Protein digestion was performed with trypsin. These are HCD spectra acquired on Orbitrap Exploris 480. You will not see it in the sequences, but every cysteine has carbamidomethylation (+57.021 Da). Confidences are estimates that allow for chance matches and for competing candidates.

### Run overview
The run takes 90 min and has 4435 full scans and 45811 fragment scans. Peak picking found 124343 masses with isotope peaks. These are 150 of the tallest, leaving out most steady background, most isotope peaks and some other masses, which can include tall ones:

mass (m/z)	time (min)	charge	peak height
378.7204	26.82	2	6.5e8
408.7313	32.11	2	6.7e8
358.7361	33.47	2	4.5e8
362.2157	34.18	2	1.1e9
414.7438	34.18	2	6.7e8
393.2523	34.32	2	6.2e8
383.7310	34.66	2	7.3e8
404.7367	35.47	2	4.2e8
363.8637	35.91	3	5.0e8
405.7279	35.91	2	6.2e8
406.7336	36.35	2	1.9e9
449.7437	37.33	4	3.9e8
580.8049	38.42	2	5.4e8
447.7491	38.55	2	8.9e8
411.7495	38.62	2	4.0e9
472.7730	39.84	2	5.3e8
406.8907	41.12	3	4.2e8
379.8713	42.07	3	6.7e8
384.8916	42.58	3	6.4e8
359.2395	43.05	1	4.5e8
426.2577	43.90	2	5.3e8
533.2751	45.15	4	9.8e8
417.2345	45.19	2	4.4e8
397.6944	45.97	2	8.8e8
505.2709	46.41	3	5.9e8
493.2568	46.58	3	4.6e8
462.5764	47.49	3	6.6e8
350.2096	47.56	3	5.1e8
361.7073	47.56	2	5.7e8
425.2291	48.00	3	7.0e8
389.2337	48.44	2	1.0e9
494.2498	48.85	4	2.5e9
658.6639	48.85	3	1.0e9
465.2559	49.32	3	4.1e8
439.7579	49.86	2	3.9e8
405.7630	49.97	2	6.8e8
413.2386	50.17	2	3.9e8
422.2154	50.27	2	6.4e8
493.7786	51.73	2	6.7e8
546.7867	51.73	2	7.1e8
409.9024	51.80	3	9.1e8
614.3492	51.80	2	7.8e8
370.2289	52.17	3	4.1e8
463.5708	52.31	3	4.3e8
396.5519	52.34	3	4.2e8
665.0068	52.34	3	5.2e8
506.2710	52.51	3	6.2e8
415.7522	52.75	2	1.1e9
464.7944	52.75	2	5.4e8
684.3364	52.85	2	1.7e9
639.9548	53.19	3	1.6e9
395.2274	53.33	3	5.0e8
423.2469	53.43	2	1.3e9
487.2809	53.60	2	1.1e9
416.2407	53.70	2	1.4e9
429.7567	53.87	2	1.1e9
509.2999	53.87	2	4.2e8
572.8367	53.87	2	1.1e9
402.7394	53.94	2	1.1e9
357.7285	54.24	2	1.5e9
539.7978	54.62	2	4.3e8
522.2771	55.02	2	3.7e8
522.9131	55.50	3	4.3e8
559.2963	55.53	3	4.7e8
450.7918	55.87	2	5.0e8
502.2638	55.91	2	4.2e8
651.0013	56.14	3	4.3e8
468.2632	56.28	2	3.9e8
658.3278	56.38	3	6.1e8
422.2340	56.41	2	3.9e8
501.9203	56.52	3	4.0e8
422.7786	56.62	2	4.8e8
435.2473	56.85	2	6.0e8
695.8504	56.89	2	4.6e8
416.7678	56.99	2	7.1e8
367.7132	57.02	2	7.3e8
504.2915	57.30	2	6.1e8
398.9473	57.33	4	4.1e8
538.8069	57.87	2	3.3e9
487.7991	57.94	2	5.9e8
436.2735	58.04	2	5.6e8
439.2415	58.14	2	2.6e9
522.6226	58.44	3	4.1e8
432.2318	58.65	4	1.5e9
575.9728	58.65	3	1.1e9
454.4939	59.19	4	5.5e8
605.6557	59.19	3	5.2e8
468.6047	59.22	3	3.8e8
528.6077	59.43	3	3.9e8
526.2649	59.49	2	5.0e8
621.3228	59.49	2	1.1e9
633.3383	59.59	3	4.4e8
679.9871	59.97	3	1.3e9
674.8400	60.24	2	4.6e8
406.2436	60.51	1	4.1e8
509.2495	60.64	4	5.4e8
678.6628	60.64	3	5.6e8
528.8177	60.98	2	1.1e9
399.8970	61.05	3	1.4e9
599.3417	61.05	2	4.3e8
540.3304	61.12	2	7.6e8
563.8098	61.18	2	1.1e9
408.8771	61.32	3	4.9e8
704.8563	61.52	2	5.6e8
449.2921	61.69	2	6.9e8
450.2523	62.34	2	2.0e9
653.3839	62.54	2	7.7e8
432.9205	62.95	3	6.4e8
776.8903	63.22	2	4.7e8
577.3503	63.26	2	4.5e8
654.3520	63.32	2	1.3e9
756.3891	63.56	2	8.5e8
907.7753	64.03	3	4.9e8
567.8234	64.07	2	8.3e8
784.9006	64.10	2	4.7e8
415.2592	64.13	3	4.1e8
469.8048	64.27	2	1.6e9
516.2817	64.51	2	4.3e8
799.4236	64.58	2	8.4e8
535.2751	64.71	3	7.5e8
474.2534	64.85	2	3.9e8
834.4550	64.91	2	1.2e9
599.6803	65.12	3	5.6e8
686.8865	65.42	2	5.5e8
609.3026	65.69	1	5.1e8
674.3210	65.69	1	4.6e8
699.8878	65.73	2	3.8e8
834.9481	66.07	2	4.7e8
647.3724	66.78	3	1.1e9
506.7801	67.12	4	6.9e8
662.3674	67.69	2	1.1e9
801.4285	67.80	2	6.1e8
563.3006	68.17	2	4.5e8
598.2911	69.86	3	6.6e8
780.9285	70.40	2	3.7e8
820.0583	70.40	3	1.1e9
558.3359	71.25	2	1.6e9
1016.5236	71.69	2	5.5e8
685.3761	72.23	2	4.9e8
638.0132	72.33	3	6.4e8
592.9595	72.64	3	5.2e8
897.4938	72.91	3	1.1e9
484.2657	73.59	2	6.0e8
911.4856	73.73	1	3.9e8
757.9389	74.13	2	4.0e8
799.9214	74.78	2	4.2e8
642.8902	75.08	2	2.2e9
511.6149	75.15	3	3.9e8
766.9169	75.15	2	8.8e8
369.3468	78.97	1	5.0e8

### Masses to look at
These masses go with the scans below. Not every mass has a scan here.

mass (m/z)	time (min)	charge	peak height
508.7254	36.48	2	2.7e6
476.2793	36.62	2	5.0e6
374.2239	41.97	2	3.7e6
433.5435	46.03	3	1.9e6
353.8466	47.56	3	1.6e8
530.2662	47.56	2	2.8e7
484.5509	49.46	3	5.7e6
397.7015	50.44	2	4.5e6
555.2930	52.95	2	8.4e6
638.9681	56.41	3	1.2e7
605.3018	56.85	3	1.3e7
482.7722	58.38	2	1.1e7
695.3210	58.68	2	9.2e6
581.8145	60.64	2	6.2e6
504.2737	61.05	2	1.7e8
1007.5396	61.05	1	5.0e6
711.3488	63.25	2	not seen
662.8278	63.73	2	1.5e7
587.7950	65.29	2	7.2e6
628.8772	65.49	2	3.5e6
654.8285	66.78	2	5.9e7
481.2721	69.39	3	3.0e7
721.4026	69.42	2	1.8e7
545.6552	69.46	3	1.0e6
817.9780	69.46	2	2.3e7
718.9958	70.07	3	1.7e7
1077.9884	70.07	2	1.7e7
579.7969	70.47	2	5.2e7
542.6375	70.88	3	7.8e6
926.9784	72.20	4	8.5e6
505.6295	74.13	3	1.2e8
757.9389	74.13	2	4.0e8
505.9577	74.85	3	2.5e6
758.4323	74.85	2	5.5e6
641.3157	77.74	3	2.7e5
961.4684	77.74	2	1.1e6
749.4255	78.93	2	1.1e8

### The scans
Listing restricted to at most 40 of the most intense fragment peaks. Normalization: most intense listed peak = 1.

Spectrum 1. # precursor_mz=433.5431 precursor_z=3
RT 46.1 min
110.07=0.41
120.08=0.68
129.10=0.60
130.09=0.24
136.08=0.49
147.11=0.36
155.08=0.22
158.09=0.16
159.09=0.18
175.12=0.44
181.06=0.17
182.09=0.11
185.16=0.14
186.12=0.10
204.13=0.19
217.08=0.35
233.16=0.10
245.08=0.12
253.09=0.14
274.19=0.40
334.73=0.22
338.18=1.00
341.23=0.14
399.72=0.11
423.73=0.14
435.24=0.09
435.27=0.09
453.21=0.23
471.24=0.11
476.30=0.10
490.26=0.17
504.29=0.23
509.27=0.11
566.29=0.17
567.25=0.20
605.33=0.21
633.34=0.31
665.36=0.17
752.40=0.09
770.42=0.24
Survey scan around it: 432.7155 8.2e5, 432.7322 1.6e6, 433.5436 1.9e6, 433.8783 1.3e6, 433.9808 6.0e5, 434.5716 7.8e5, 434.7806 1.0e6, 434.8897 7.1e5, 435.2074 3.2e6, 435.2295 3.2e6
What it could be:
1) DENAACHLALGK: 90%
Annotation: 147.11 y1, 204.13 y2, 399.72 y7²⁺, 435.24 y8²⁺, 245.08 b2, 129.10 y1-H2O, 130.09 y1-NH3, 186.12 y2-H2O, 217.08 a2, 110.07 immonium H

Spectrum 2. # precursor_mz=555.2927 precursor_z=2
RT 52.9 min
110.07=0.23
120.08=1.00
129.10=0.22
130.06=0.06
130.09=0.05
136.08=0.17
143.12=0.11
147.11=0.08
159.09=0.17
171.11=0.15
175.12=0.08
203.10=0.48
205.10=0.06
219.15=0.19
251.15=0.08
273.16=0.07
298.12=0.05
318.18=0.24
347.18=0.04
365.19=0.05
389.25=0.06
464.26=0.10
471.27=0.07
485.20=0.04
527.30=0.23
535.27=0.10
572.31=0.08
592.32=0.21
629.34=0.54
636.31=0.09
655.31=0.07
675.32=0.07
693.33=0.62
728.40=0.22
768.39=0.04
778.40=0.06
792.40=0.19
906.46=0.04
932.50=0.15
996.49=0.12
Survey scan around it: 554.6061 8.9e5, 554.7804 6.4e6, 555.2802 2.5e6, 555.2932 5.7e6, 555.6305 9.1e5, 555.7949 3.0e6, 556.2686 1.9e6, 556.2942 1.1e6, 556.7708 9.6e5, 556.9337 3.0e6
What it could be:
1) IGFVGTGVM(ox)GR: 99%
Annotation: 175.12 y1, 535.27 y5, 636.31 y6, 693.33 y7, 792.40 y8, 996.49 y10, 171.11 b2, 318.18 b3, 471.27 y5-CH4SO, 572.31 y6-CH4SO, 629.34 y7-CH4SO, 675.32 y7-H2O, 728.40 y8-CH4SO, 932.50 y10-CH4SO, 143.12 a2, 205.10 internal GF, 120.08 immonium F

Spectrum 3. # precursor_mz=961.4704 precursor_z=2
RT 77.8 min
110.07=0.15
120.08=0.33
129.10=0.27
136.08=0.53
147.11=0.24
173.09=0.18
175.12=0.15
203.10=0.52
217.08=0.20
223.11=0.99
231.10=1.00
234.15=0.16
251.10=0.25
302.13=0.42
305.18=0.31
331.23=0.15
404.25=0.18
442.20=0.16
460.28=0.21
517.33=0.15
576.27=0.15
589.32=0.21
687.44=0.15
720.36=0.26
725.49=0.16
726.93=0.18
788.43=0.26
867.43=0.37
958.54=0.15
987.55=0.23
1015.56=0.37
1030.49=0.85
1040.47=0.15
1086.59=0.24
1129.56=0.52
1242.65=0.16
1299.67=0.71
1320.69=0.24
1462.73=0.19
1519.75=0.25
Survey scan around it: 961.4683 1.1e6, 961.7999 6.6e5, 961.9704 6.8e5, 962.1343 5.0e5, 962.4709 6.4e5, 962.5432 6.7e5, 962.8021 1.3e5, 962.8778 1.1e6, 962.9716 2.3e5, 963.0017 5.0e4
What it could be:
1) TEATGYGLVYFMEEALK: 99%
Annotation: 147.11 y1, 331.23 y3, 460.28 y4, 589.32 y5, 720.36 y6, 867.43 y7, 1030.49 y8, 1129.56 y9, 1242.65 y10, 1299.67 y11, 1462.73 y12, 1519.75 y13, 231.10 b2, 302.13 b3, 129.10 y1-H2O, 442.20 b5-H2O, 203.10 a2, 173.09 internal AT, 120.08 immonium F, 136.08 immonium Y

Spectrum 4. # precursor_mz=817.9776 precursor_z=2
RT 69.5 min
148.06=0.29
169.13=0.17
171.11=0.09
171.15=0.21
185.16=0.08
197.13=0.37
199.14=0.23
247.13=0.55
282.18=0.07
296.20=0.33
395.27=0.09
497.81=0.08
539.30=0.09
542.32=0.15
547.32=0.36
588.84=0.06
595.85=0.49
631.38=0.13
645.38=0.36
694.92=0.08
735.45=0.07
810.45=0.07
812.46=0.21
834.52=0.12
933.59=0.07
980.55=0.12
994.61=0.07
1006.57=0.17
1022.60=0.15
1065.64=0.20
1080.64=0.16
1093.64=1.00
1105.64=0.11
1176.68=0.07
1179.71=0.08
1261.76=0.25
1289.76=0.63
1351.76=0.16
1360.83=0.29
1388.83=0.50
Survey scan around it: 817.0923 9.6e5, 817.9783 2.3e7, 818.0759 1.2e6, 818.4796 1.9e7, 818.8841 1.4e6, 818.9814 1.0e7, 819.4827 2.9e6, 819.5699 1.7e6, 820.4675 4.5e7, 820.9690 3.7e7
What it could be:
1) LGIGDVTRPLAPVVVE: 99%
Annotation: 148.06 y1, 247.13 y2, 542.32 y5, 1080.64 y10, 1179.71 y11, 1351.76 y13, 171.11 b2, 812.46 b8, 1022.60 b10, 1093.64 b11, 547.32 b11²⁺, 595.85 b12²⁺, 1289.76 b13, 645.38 b13²⁺, 1388.83 b14, 694.92 b14²⁺, 735.45 b15-H2O²⁺, 994.61 a10, 1065.64 a11, 1261.76 a13, 1360.83 a14, 169.13 internal PV-CO, 171.15 internal VV-CO, 197.13 internal PV, 199.14 internal VV, 282.18 internal PLA, 296.20 internal PVV, 395.27 internal PVVV

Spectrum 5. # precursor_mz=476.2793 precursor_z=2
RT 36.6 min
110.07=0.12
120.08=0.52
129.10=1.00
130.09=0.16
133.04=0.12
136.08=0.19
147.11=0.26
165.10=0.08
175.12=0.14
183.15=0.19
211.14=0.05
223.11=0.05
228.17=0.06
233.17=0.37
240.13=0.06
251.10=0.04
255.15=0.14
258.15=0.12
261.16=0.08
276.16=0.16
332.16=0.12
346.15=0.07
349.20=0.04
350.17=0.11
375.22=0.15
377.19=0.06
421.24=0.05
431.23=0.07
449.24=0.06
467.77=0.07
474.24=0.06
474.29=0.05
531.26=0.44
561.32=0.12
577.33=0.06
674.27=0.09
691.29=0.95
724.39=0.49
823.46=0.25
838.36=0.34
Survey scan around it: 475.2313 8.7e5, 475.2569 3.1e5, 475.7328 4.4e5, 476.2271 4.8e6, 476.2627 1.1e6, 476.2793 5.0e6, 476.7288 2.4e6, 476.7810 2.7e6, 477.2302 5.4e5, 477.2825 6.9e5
What it could be:
1) KVYSVVEK: 99%
Annotation: 147.11 y1, 276.16 y2, 375.22 y3, 474.29 y4, 561.32 y5, 724.39 y6, 823.46 y7, 228.17 b2, 577.33 b5, 129.10 y1-H2O, 130.09 y1-NH3, 258.15 y2-H2O, 211.14 b2-NH3, 467.77 p-NH3²⁺, 332.16 internal VYS-H2O, 350.17 internal VYS, 449.24 internal VYSV, 136.08 immonium Y

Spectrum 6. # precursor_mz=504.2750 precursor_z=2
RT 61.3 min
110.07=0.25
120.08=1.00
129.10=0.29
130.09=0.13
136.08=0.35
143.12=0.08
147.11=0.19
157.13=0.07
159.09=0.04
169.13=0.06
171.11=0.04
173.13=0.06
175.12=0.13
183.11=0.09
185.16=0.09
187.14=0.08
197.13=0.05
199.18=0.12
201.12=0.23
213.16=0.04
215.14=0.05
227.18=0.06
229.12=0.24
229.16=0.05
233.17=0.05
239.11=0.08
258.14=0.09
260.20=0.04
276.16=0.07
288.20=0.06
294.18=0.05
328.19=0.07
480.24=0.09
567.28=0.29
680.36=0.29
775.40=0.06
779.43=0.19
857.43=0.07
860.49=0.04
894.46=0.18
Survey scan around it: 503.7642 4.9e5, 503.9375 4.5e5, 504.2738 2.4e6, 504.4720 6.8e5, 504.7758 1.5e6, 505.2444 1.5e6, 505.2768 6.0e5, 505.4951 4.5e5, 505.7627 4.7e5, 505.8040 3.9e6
What it could be:
1) LDVLSGFEK: 99%
Annotation: 147.11 y1, 276.16 y2, 480.24 y4, 567.28 y5, 680.36 y6, 779.43 y7, 894.46 y8, 229.12 b2, 328.19 b3, 129.10 y1-H2O, 130.09 y1-NH3, 258.14 y2-H2O, 201.12 a2, 185.16 internal VL-CO, 213.16 internal VL, 120.08 immonium F

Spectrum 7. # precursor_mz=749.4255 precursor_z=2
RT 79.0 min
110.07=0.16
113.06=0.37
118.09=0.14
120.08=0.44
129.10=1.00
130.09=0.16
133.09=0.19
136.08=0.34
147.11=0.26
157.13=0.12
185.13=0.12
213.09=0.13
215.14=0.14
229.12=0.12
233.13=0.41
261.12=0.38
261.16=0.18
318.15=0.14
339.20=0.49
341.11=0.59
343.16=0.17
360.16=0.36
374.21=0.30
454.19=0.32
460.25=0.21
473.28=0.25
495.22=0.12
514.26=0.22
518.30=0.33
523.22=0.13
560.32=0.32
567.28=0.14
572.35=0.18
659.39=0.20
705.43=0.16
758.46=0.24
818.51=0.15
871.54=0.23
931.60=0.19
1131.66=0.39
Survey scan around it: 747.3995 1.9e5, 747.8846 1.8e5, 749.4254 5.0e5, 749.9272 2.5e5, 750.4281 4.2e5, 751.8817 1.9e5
What it could be:
1) (pyro)-QVGVPYIVVWLNK: 99%
Annotation: 147.11 y1, 261.16 y2, 560.32 y4, 659.39 y5, 758.46 y6, 871.54 y7, 1131.66 y9, 129.10 y1-H2O, 130.09 y1-NH3, 374.21 internal PYI, 473.28 internal VPYI, 136.08 immonium Y

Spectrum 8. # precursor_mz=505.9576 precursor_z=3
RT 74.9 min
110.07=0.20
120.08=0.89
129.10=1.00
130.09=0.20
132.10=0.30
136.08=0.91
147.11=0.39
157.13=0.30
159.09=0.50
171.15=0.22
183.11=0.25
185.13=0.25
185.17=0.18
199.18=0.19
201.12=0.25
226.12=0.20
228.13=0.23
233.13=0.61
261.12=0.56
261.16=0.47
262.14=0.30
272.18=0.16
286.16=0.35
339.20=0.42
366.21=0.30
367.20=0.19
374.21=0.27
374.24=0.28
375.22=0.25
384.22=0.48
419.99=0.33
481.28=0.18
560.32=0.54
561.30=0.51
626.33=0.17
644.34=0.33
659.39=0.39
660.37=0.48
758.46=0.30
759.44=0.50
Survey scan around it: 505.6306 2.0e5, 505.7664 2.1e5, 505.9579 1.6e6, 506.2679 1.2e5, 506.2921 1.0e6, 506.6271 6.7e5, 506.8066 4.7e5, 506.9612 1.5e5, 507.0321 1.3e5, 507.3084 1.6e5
What it could be:
1) QVGVPYIVVWLN(deam)K: 85%
Annotation: 147.11 y1, 262.14 y2, 375.22 y3, 561.30 y4, 660.37 y5, 759.44 y6, 228.13 b2, 384.22 b4, 481.28 b5, 644.34 b6, 129.10 y1-H2O, 130.09 y1-NH3, 366.21 b4-H2O, 367.20 b4-NH3, 626.33 b6-H2O, 374.21 internal PYI, 136.08 immonium Y, 159.09 immonium W

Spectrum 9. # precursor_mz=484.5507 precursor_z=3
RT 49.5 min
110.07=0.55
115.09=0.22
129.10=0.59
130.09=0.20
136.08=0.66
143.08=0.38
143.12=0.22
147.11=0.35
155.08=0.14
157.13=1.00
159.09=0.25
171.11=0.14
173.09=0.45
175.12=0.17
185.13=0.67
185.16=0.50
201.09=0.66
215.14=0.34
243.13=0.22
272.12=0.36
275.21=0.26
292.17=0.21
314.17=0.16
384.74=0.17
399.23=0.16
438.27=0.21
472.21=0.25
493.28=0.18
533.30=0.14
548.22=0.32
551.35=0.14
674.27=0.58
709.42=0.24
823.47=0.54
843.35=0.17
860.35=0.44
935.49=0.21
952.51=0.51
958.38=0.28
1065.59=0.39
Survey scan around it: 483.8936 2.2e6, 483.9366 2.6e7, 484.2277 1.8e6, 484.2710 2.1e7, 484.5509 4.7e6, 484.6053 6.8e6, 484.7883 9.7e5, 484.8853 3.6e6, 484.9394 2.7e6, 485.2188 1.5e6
What it could be:
1) VIDTYWSDHCR: 90%
Annotation: 175.12 y1, 472.21 y3, 674.27 y5, 860.35 y6, 185.16 a2, 110.07 immonium H, 136.08 immonium Y, 159.09 immonium W
Likely interfering peptide: LAAELENGTLYKK, charge 3, m/z 483.94; its peaks: 147.11 y1, 185.13 b2, 275.21 y2, 438.27 y3, 551.35 y4, 709.42 y6, 823.47 y7, 952.51 y8, 1065.59 y9

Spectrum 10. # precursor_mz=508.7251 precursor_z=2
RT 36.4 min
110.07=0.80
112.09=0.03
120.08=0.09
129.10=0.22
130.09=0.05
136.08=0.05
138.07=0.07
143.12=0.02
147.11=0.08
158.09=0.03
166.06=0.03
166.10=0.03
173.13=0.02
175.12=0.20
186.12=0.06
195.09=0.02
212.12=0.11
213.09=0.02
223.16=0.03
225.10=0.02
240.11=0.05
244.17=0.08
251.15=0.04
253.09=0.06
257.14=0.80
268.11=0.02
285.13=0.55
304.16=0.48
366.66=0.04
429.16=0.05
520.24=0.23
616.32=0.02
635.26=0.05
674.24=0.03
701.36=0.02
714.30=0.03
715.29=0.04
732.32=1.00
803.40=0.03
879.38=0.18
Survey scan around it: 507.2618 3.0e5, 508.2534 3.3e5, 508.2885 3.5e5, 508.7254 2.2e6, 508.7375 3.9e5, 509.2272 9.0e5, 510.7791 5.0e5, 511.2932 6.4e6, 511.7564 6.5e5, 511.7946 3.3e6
What it could be:
1) HFPDTDER: 99%
Annotation: 175.12 y1, 304.16 y2, 520.24 y4, 635.26 y5, 732.32 y6, 366.66 y6²⁺, 879.38 y7, 285.13 b2, 158.09 y1-NH3, 714.30 y6-H2O, 715.29 y6-NH3, 257.14 a2, 213.09 internal PD, 429.16 internal PDTD, 110.07 immonium H, 112.09 immonium R-NH3, 120.08 immonium F

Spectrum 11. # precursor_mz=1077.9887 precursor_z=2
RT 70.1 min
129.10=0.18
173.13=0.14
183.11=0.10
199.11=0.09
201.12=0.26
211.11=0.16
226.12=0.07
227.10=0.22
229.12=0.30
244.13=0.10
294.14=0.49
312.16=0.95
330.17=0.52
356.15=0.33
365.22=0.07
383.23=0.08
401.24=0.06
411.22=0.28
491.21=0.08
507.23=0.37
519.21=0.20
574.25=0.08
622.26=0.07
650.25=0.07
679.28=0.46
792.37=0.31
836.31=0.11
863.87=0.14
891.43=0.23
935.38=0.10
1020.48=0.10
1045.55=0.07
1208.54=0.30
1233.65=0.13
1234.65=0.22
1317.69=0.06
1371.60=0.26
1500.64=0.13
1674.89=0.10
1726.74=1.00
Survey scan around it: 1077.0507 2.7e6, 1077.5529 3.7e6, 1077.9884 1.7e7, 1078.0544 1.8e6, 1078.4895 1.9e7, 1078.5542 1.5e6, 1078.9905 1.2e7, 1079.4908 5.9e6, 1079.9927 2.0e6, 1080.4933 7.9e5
What it could be:
1) EVTVPEEYMGEVIGDMNSR: 99%
Annotation: 507.23 y4, 622.26 y5, 679.28 y6, 792.37 y7, 891.43 y8, 1020.48 y9, 1208.54 y11, 1371.60 y12, 1500.64 y13, 1726.74 y15, 863.87 y15²⁺, 229.12 b2, 330.17 b3, 211.11 b2-H2O, 312.16 b3-H2O, 411.22 b4-H2O, 201.12 a2, 199.11 internal PE-CO, 227.10 internal PE, 356.15 internal PEE, 519.21 internal PEEY, 650.25 internal PEEYM

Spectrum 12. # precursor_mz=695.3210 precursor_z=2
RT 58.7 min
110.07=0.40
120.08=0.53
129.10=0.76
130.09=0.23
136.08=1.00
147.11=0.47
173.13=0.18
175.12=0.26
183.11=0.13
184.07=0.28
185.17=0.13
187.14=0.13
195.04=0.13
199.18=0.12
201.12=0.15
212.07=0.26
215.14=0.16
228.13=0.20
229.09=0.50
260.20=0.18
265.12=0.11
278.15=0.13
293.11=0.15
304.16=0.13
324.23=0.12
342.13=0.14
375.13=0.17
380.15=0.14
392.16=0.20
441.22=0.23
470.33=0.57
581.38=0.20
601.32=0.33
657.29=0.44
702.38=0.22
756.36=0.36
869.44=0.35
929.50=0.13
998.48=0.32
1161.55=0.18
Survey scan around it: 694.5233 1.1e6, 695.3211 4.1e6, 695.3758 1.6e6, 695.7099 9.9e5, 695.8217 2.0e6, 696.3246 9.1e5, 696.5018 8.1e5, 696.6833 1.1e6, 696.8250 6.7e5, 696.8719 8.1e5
What it could be:
1) NNYELVSEYMK: 99%
Annotation: 147.11 y1, 278.15 y2, 441.22 y3, 657.29 y5, 756.36 y6, 869.44 y7, 998.48 y8, 1161.55 y9, 229.09 b2, 392.16 b3, 129.10 y1-H2O, 130.09 y1-NH3, 212.07 b2-NH3, 375.13 b3-NH3, 265.12 internal YE-CO, 293.11 internal YE, 380.15 internal SEY, 136.08 immonium Y

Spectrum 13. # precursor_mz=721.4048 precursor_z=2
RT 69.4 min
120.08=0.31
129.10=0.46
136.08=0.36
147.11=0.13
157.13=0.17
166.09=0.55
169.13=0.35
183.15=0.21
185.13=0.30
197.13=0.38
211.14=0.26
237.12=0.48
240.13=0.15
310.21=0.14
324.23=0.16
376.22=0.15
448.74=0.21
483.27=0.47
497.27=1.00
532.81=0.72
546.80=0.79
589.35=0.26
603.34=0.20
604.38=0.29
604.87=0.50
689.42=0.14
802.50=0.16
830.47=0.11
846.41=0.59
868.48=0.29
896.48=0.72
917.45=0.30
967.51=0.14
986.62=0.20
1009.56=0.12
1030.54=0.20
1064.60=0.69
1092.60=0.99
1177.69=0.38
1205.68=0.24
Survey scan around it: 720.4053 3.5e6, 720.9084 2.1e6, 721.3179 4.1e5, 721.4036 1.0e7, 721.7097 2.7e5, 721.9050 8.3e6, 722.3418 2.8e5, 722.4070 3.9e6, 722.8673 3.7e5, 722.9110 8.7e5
What it could be:
1) KFRPFGYPVIAF: 85%
Annotation: 166.09 y1, 237.12 y2, 896.48 b7, 448.74 b7²⁺, 497.27 b8²⁺, 1092.60 b9, 546.80 b9²⁺, 1205.68 b10, 603.34 b10²⁺, 868.48 a7, 1064.60 a9, 1177.69 a10, 157.13 internal IA-CO, 169.13 internal PV-CO, 185.13 internal IA, 197.13 internal PV, 310.21 internal PVI, 120.08 immonium F, 136.08 immonium Y

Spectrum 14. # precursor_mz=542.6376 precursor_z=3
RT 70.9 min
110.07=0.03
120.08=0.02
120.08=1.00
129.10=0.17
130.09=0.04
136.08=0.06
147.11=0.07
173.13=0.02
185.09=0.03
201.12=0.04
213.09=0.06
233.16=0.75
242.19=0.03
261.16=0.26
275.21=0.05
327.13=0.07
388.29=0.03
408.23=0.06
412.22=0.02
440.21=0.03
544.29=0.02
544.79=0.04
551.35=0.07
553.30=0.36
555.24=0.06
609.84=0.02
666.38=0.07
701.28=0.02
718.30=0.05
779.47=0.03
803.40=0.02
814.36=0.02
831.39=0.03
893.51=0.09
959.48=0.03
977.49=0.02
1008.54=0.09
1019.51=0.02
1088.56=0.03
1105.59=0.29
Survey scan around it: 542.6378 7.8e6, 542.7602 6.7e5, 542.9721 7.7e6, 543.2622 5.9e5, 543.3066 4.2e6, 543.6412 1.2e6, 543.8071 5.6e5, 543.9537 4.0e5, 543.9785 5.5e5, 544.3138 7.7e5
What it could be:
1) FLFIPDNLDYLKK: 99%
Annotation: 147.11 y1, 275.21 y2, 388.29 y3, 551.35 y4, 666.38 y5, 779.47 y6, 893.51 y7, 1008.54 y8, 1105.59 y9, 553.30 y9²⁺, 609.84 y10²⁺, 261.16 b2, 408.23 b3, 129.10 y1-H2O, 130.09 y1-NH3, 1088.56 y9-NH3, 544.29 y9-H2O²⁺, 544.79 y9-NH3²⁺, 233.16 a2, 185.09 internal PD-CO, 213.09 internal PD, 242.19 internal LK, 327.13 internal PDN, 440.21 internal IPDN, 555.24 internal PDNLD, 718.30 internal PDNLDY, 120.08 immonium F, 136.08 immonium Y

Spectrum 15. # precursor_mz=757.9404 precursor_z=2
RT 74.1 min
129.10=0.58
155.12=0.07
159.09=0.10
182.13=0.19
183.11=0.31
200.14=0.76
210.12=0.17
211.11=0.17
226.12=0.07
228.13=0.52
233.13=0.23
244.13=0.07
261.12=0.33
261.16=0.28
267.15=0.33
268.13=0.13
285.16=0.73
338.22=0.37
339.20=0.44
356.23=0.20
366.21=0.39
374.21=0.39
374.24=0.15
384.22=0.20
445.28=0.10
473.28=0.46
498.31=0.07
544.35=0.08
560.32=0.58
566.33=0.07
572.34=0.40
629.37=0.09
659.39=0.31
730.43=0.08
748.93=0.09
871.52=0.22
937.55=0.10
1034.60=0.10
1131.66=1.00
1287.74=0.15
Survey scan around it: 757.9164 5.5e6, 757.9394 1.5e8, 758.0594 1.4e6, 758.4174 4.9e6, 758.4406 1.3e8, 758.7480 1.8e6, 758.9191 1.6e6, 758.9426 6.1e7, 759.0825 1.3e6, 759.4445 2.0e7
Against scan 8, the neutral mass is about 0.98 Da lighter. The peaks in common include scan 8's b2 and b4. Moved by the same mass: that scan's y2 to 261.16, y3 to 374.24, y4 to 560.32, y5 to 659.39.
What it could be:
1) QVGVPYIVVWLNK: 99%
Annotation: 261.16 y2, 374.24 y3, 560.32 y4, 659.39 y5, 1034.60 y8, 1131.66 y9, 566.33 y9²⁺, 1287.74 y11, 228.13 b2, 285.16 b3, 384.22 b4, 129.10 y1-H2O, 244.13 y2-NH3, 356.23 y3-H2O, 210.12 b2-H2O, 211.11 b2-NH3, 267.15 b3-H2O, 268.13 b3-NH3, 366.21 b4-H2O, 937.55 b9-H2O, 200.14 a2, 748.93 p-H2O²⁺, 233.13 internal PY-CO, 261.12 internal PY, 374.21 internal PYI, 473.28 internal VPYI, 498.31 internal IVVW, 572.34 internal PYIVV, 159.09 immonium W

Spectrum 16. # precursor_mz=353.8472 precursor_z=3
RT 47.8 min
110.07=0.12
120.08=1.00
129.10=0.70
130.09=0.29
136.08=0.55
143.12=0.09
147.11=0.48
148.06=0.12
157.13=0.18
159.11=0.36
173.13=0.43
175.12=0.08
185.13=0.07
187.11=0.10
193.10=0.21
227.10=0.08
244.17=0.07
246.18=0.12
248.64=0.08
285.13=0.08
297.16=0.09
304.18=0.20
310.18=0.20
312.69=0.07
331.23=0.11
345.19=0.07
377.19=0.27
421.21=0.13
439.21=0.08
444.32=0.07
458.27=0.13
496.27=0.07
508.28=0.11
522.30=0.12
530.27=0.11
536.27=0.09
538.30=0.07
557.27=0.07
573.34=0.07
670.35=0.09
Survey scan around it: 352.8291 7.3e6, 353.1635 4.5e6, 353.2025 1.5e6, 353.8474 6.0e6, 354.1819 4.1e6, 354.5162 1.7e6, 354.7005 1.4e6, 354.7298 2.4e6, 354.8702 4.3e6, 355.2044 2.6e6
What it could be:
1) GYRFPEYK: 99%
Annotation: 147.11 y1, 310.18 y2, 439.21 y3, 536.27 y4, 377.19 b3, 129.10 y1-H2O, 130.09 y1-NH3, 421.21 y3-H2O, 193.10 a2, 227.10 internal PE, 304.18 internal RF, 530.27 internal RFPE, 120.08 immonium F, 136.08 immonium Y

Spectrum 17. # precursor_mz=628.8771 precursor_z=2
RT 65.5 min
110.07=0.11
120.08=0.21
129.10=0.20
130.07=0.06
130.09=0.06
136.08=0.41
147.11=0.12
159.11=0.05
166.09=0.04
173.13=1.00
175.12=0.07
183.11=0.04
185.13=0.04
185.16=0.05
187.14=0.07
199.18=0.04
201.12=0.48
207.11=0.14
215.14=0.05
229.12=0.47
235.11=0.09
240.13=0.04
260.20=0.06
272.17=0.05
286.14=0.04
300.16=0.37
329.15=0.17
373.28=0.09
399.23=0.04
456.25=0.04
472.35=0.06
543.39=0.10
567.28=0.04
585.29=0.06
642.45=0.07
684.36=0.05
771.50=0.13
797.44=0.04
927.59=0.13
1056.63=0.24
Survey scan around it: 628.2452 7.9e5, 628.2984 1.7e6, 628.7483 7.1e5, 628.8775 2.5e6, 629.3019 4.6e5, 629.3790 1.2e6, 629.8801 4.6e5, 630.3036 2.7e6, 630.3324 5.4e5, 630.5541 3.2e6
What it could be:
1) TVEGVEVAVLLK: 99%
Annotation: 147.11 y1, 260.20 y2, 373.28 y3, 472.35 y4, 543.39 y5, 642.45 y6, 771.50 y7, 927.59 y9, 1056.63 y10, 201.12 b2, 129.10 y1-H2O, 130.09 y1-NH3, 183.11 b2-H2O, 173.13 a2, 229.12 internal VE, 286.14 internal VEG, 300.16 internal EVA, 399.23 internal VEVA

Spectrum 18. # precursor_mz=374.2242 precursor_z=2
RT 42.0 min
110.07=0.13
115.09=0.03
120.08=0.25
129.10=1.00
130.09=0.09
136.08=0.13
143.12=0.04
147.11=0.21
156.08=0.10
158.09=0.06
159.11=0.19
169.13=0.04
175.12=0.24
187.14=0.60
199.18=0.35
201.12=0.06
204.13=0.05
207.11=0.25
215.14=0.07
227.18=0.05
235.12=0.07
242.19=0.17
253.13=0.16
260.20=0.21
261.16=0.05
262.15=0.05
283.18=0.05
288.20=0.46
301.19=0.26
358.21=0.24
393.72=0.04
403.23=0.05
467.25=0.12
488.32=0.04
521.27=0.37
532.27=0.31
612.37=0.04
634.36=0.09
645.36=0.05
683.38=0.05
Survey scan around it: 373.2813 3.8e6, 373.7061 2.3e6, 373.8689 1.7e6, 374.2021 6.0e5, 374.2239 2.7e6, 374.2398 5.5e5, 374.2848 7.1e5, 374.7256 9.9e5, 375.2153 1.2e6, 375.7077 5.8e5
What it could be:
1) IIYGPGK: 99%
Annotation: 147.11 y1, 204.13 y2, 301.19 y3, 358.21 y4, 521.27 y5, 634.36 y6, 227.18 b2, 129.10 y1-H2O, 130.09 y1-NH3, 283.18 y3-H2O, 199.18 a2, 136.08 immonium Y

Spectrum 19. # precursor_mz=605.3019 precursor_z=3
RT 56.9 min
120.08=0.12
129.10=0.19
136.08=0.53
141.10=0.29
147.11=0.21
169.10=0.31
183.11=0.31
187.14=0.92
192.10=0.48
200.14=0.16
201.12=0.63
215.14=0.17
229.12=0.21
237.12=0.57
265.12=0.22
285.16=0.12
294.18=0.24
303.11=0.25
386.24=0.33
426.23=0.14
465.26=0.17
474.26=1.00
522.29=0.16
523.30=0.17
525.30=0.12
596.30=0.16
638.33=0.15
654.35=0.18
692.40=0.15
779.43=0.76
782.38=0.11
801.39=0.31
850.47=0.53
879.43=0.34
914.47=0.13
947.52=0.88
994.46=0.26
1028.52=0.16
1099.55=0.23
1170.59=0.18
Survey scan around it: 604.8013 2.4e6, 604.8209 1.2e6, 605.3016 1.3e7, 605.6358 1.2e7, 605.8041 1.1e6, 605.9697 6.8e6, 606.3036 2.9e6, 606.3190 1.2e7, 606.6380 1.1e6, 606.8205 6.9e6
What it could be:
1) EVMGNLAANLYDHPAAK: 99%
Annotation: 147.11 y1, 386.24 y4, 523.30 y5, 638.33 y6, 801.39 y7, 914.47 y8, 1028.52 y9, 1099.55 y10, 1170.59 y11, 229.12 b2, 129.10 y1-H2O, 200.14 y2-H2O, 201.12 a2, 285.16 internal GNL, 303.11 internal MGN, 136.08 immonium Y
Likely interfering peptide: TIDPWSAYQK, charge 2, m/z 604.80; its peaks: 215.14 b2, 596.30 y5, 782.38 y6, 879.43 y7, 994.46 y8

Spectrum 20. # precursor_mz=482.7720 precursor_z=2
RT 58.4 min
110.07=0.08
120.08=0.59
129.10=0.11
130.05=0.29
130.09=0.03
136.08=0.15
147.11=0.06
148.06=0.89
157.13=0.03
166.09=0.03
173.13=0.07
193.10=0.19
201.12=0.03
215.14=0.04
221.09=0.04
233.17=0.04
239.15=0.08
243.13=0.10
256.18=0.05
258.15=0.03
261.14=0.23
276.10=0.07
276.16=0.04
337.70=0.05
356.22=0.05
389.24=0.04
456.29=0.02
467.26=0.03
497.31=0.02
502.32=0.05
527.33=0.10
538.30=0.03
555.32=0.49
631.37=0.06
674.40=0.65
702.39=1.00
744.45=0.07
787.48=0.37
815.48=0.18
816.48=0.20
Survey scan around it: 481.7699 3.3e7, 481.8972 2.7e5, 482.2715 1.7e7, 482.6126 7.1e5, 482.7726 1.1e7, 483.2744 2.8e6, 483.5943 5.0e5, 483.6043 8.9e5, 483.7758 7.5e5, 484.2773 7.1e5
What it could be:
1) GYLEIIEK: 90%
Annotation: 147.11 y1, 276.16 y2, 389.24 y3, 502.32 y4, 631.37 y5, 744.45 y6, 221.09 b2, 129.10 y1-H2O, 130.09 y1-NH3, 258.15 y2-H2O, 193.10 a2, 136.08 immonium Y

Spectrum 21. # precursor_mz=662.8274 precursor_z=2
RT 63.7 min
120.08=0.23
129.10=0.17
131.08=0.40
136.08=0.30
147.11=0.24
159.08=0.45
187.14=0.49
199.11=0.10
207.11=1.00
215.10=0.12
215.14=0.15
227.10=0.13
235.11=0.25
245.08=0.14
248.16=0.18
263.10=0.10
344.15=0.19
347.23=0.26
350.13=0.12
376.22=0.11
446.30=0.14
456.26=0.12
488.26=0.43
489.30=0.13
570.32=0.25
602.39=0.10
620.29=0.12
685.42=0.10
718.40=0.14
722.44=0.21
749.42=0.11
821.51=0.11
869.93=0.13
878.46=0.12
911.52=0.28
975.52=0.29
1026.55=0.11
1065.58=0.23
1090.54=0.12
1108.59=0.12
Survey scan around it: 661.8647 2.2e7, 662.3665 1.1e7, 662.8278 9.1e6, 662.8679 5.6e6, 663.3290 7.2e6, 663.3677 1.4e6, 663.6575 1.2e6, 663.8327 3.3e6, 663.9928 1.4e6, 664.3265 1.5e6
What it could be:
1) SFDPEM(ox)LAASIK: 99%
Annotation: 147.11 y1, 347.23 y3, 489.30 y5, 602.39 y6, 749.42 y7, 878.46 y8, 975.52 y9, 488.26 y9²⁺, 1090.54 y10, 235.11 b2, 350.13 b3, 129.10 y1-H2O, 685.42 y7-CH4SO, 911.52 y9-CH4SO, 456.26 y9-CH4SO²⁺, 1026.55 y10-CH4SO, 207.11 a2, 120.08 immonium F

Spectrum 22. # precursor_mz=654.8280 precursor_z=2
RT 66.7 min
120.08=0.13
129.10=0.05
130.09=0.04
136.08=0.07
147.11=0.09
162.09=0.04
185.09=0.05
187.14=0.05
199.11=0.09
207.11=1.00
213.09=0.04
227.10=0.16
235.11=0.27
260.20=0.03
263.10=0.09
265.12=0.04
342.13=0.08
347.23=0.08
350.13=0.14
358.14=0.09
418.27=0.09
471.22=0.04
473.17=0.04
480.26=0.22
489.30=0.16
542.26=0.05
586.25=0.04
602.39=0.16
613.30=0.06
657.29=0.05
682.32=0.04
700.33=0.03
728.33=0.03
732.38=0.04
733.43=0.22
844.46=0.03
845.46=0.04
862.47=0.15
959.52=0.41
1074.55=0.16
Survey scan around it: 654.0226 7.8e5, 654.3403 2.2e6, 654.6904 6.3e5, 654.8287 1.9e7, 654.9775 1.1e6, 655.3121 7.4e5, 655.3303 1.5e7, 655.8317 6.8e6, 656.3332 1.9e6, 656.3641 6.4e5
Relative to scan 21, the neutral mass is about 16.00 Da lighter. The peaks in common include that scan's b2, b3, y1, y3, y5 and y6. Moved by the same mass, divided by the ion's charge: that scan's y7 to 733.43, y8 to 862.47, y9 to 959.52, y9²⁺ to 480.26, y10 to 1074.55.
What it could be:
1) SFDPEMLAASIK: 99%
Annotation: 147.11 y1, 260.20 y2, 347.23 y3, 418.27 y4, 489.30 y5, 602.39 y6, 733.43 y7, 862.47 y8, 959.52 y9, 480.26 y9²⁺, 1074.55 y10, 235.11 b2, 350.13 b3, 129.10 y1-H2O, 130.09 y1-NH3, 844.46 y8-H2O, 207.11 a2, 185.09 internal DP-CO, 199.11 internal PE-CO, 213.09 internal DP, 227.10 internal PE, 263.10 internal FD, 342.13 internal DPE, 358.14 internal PEM, 471.22 internal PEML, 473.17 internal DPEM, 542.26 internal PEMLA, 613.30 internal PEMLAA, 120.08 immonium F

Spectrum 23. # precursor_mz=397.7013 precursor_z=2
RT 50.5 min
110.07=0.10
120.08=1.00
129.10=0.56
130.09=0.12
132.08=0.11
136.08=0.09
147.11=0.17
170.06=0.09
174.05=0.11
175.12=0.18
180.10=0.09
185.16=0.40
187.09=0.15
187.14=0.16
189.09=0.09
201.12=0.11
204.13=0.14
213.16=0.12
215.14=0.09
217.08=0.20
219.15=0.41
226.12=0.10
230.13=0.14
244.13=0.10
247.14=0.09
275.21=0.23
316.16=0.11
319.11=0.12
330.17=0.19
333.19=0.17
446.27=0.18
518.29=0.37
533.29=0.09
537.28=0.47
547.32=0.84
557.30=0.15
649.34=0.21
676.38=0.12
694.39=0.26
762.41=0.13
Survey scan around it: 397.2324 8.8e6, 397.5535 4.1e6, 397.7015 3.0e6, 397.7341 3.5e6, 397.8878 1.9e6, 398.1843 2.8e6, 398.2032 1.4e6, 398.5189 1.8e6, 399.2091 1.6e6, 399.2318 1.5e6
What it could be:
1) AWGSAFR: 30%
Annotation: 175.12 y1, 537.28 y5, 230.13 a2, 120.08 immonium F

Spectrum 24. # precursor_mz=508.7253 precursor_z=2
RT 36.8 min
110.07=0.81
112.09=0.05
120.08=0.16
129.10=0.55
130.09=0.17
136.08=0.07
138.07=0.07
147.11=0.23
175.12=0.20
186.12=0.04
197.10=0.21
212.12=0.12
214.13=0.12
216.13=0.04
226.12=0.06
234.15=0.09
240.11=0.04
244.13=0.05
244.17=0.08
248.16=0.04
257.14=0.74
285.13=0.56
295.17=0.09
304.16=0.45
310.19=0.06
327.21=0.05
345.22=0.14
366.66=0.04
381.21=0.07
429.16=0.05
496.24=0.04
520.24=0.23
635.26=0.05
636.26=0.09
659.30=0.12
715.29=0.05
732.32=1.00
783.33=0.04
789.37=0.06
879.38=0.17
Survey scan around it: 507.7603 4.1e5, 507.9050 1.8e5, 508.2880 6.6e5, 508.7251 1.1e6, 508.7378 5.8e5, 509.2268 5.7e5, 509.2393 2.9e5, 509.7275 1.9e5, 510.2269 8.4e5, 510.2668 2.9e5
Same precursor as scan 10 and at about the same time. The peaks in common include that scan's b2, y1, y2, y4, y5, y6, y6²⁺ and y7.
What it could be:
1) HFPDTDER: 99%
Annotation: 175.12 y1, 304.16 y2, 520.24 y4, 635.26 y5, 732.32 y6, 366.66 y6²⁺, 879.38 y7, 285.13 b2, 715.29 y6-NH3, 257.14 a2, 429.16 internal PDTD, 110.07 immonium H, 112.09 immonium R-NH3, 120.08 immonium F

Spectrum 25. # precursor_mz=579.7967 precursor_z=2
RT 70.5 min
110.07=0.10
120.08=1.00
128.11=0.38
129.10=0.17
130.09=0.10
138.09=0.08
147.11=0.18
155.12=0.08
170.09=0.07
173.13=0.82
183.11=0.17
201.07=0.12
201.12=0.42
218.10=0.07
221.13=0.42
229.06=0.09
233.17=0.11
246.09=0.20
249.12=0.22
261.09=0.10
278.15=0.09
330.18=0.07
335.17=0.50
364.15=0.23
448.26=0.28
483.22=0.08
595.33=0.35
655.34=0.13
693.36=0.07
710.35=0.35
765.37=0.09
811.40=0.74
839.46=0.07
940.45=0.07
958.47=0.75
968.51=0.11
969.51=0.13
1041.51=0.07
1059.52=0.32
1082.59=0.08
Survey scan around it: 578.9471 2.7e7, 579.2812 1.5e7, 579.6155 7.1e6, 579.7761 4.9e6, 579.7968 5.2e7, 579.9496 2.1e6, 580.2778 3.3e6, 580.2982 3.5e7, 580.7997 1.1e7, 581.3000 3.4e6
What it could be:
1) VTFTDFLGMK: 99%
Annotation: 147.11 y1, 278.15 y2, 335.17 y3, 448.26 y4, 595.33 y5, 710.35 y6, 811.40 y7, 958.47 y8, 1059.52 y9, 201.12 b2, 129.10 y1-H2O, 130.09 y1-NH3, 940.45 y8-H2O, 1041.51 y9-H2O, 183.11 b2-H2O, 330.18 b3-H2O, 173.13 a2, 221.13 internal TF-CO, 249.12 internal TF, 364.15 internal FTD, 120.08 immonium F

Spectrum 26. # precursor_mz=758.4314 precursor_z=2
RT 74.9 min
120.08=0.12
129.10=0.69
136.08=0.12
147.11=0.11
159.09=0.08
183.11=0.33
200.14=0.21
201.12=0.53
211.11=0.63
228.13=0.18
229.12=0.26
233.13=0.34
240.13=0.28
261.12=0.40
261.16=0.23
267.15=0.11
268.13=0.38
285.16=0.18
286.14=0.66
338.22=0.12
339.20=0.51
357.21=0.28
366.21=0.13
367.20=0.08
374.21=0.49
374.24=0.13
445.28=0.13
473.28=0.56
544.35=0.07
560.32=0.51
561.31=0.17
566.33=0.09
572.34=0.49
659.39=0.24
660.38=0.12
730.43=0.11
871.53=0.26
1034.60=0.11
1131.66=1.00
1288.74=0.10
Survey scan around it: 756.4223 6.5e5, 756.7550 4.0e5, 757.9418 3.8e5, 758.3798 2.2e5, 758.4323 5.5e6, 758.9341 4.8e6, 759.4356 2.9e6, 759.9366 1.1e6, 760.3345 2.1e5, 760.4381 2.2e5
Against scan 15, the neutral mass is about 0.98 Da heavier. The peaks in common include scan 15's y2, y3, y4, y5, y8, y9 and y9²⁺. Shifted by that mass: scan 15's b2 to 229.12, b3 to 286.14.
What it could be:
1) Q(deam)VGVPYIVVWLNK: 95%
Annotation: 147.11 y1, 261.16 y2, 374.24 y3, 560.32 y4, 659.39 y5, 1034.60 y8, 1131.66 y9, 566.33 y9²⁺, 229.12 b2, 286.14 b3, 129.10 y1-H2O, 357.21 y3-NH3, 211.11 b2-H2O, 268.13 b3-H2O, 367.20 b4-H2O, 201.12 a2, 200.14 internal LN-CO, 228.13 internal LN, 233.13 internal PY-CO, 261.12 internal PY, 374.21 internal PYI, 473.28 internal VPYI, 572.34 internal PYIVV, 136.08 immonium Y, 159.09 immonium W

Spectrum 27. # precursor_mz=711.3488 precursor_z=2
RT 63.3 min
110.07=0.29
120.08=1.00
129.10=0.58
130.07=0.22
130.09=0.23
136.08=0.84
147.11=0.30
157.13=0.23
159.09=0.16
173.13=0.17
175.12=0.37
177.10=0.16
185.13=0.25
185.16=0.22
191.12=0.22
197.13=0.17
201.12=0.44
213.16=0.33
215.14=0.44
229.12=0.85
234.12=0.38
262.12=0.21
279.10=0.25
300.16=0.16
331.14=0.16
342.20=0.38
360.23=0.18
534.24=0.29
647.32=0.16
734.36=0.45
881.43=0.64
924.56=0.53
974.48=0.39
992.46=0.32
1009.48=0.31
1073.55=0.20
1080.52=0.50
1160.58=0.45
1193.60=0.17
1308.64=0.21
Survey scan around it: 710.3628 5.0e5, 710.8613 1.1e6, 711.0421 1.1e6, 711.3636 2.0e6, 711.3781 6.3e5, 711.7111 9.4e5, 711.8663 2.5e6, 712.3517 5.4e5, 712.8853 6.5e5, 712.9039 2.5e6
What it could be:
1) NFSVEEIEEGIR: 90%
Annotation: 175.12 y1, 974.48 y8, 1073.55 y9, 1160.58 y10, 262.12 b2, 331.14 b3-H2O, 234.12 a2, 300.16 internal EGI, 120.08 immonium F

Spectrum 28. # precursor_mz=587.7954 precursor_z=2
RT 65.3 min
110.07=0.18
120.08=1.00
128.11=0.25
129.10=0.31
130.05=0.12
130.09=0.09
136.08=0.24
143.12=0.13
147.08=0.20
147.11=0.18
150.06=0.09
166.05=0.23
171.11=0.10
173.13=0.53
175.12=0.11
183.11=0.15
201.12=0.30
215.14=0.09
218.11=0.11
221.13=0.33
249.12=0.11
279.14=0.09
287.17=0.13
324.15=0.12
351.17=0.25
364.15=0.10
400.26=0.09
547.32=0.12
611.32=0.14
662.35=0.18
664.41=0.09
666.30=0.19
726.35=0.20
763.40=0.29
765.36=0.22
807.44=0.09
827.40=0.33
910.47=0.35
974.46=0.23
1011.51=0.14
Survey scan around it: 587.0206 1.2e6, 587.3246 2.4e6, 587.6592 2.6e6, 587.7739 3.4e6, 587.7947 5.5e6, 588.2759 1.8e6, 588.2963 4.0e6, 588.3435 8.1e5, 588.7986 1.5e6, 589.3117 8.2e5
Relative to scan 25, the neutral mass is about 16.00 Da heavier. The peaks in common include that scan's b2 and y1. Moved by the same mass: that scan's y3 to 351.17, y5 to 611.32, y6 to 726.35, y7 to 827.40, y8 to 974.46.
What it could be:
1) VTFTDFLGM(ox)K: 99%
Annotation: 147.11 y1, 351.17 y3, 611.32 y5, 726.35 y6, 827.40 y7, 974.46 y8, 201.12 b2, 129.10 y1-H2O, 130.09 y1-NH3, 287.17 y3-CH4SO, 400.26 y4-CH4SO, 547.32 y5-CH4SO, 662.35 y6-CH4SO, 763.40 y7-CH4SO, 910.47 y8-CH4SO, 1011.51 y9-CH4SO, 183.11 b2-H2O, 173.13 a2, 143.12 internal LG-CO, 171.11 internal LG, 221.13 internal TF-CO, 249.12 internal TF, 364.15 internal FTD, 120.08 immonium F

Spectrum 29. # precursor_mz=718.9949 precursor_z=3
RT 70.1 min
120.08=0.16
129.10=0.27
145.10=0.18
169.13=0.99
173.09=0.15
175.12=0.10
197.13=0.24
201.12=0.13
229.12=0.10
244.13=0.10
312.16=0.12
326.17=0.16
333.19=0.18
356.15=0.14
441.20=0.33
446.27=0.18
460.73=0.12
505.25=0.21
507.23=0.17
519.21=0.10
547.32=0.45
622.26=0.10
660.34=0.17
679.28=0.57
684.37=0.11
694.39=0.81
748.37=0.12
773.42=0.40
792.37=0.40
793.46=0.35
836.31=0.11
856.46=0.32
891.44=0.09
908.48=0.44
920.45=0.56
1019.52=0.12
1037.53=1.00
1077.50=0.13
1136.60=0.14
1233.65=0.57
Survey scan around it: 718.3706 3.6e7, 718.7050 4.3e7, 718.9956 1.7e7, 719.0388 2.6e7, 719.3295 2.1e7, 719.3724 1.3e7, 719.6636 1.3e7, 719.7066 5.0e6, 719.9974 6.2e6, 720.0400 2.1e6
The same neutral mass as scan 11, at another charge and at about the same time. Shared peaks include that scan's b2, y4, y5, y6, y7 and y8.
What it could be:
1) EVTVPEEYMGEVIGDMNSR: 90%
Annotation: 175.12 y1, 507.23 y4, 622.26 y5, 679.28 y6, 792.37 y7, 891.44 y8, 1077.50 y10, 229.12 b2, 312.16 b3-H2O, 201.12 a2

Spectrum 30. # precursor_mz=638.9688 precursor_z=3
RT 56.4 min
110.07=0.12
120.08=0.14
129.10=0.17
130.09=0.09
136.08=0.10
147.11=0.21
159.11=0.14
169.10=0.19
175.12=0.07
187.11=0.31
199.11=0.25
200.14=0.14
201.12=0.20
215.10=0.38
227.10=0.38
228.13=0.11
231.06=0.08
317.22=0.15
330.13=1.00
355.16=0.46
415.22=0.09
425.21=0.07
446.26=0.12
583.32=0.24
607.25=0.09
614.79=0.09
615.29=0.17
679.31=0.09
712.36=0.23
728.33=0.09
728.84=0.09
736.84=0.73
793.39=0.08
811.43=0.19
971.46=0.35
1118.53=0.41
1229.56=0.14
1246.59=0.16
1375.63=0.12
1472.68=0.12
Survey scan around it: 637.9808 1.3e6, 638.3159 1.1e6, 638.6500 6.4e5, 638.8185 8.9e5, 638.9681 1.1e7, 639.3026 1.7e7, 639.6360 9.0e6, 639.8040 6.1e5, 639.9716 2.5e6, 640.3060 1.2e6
What it could be:
1) VDDLPEQFCVEHEGIK: 99%
Annotation: 147.11 y1, 317.22 y3, 159.11 y3²⁺, 446.26 y4, 583.32 y5, 712.36 y6, 811.43 y7, 971.46 y8, 1118.53 y9, 1246.59 y10, 1375.63 y11, 1472.68 y12, 736.84 y12²⁺, 793.39 y13²⁺, 215.10 b2, 330.13 b3, 129.10 y1-H2O, 130.09 y1-NH3, 1229.56 y10-NH3, 614.79 y10-H2O²⁺, 615.29 y10-NH3²⁺, 679.31 y11-H2O²⁺, 728.33 y12-NH3²⁺, 187.11 a2, 199.11 internal PE-CO, 227.10 internal PE, 231.06 internal DD, 355.16 internal PEQ, 110.07 immonium H, 120.08 immonium F, 728.84 y12-NH3²⁺+i

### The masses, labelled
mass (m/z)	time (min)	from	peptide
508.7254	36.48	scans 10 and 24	HFPDTDER
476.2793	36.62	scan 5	KVYSVVEK
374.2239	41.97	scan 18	IIYGPGK
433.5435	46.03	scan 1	DENAACHLALGK
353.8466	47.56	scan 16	GYRFPEYK
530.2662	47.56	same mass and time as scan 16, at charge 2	GYRFPEYK
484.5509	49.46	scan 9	VIDTYWSDHCR
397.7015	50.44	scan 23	AWGSAFR (only a guess)
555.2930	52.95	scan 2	IGFVGTGVM(ox)GR
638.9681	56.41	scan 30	VDDLPEQFCVEHEGIK
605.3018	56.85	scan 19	EVMGNLAANLYDHPAAK
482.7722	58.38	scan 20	GYLEIIEK
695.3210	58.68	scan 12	NNYELVSEYMK
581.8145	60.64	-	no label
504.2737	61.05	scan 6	LDVLSGFEK
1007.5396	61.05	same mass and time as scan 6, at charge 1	LDVLSGFEK
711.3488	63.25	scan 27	NFSVEEIEEGIR
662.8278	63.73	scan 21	SFDPEM(ox)LAASIK
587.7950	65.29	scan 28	VTFTDFLGM(ox)K
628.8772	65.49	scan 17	TVEGVEVAVLLK
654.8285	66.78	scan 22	SFDPEMLAASIK
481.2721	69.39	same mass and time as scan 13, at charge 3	KFRPFGYPVIAF
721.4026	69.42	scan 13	KFRPFGYPVIAF
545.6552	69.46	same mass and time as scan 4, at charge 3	LGIGDVTRPLAPVVVE
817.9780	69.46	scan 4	LGIGDVTRPLAPVVVE
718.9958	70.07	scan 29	EVTVPEEYMGEVIGDMNSR
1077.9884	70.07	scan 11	EVTVPEEYMGEVIGDMNSR
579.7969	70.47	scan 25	VTFTDFLGMK
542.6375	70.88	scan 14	FLFIPDNLDYLKK
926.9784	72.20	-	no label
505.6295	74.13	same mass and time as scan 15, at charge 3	QVGVPYIVVWLNK
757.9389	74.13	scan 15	QVGVPYIVVWLNK
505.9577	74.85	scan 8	QVGVPYIVVWLN(deam)K
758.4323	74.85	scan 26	Q(deam)VGVPYIVVWLNK
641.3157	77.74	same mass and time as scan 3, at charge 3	TEATGYGLVYFMEEALK
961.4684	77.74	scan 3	TEATGYGLVYFMEEALK
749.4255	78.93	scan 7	(pyro)-QVGVPYIVVWLNK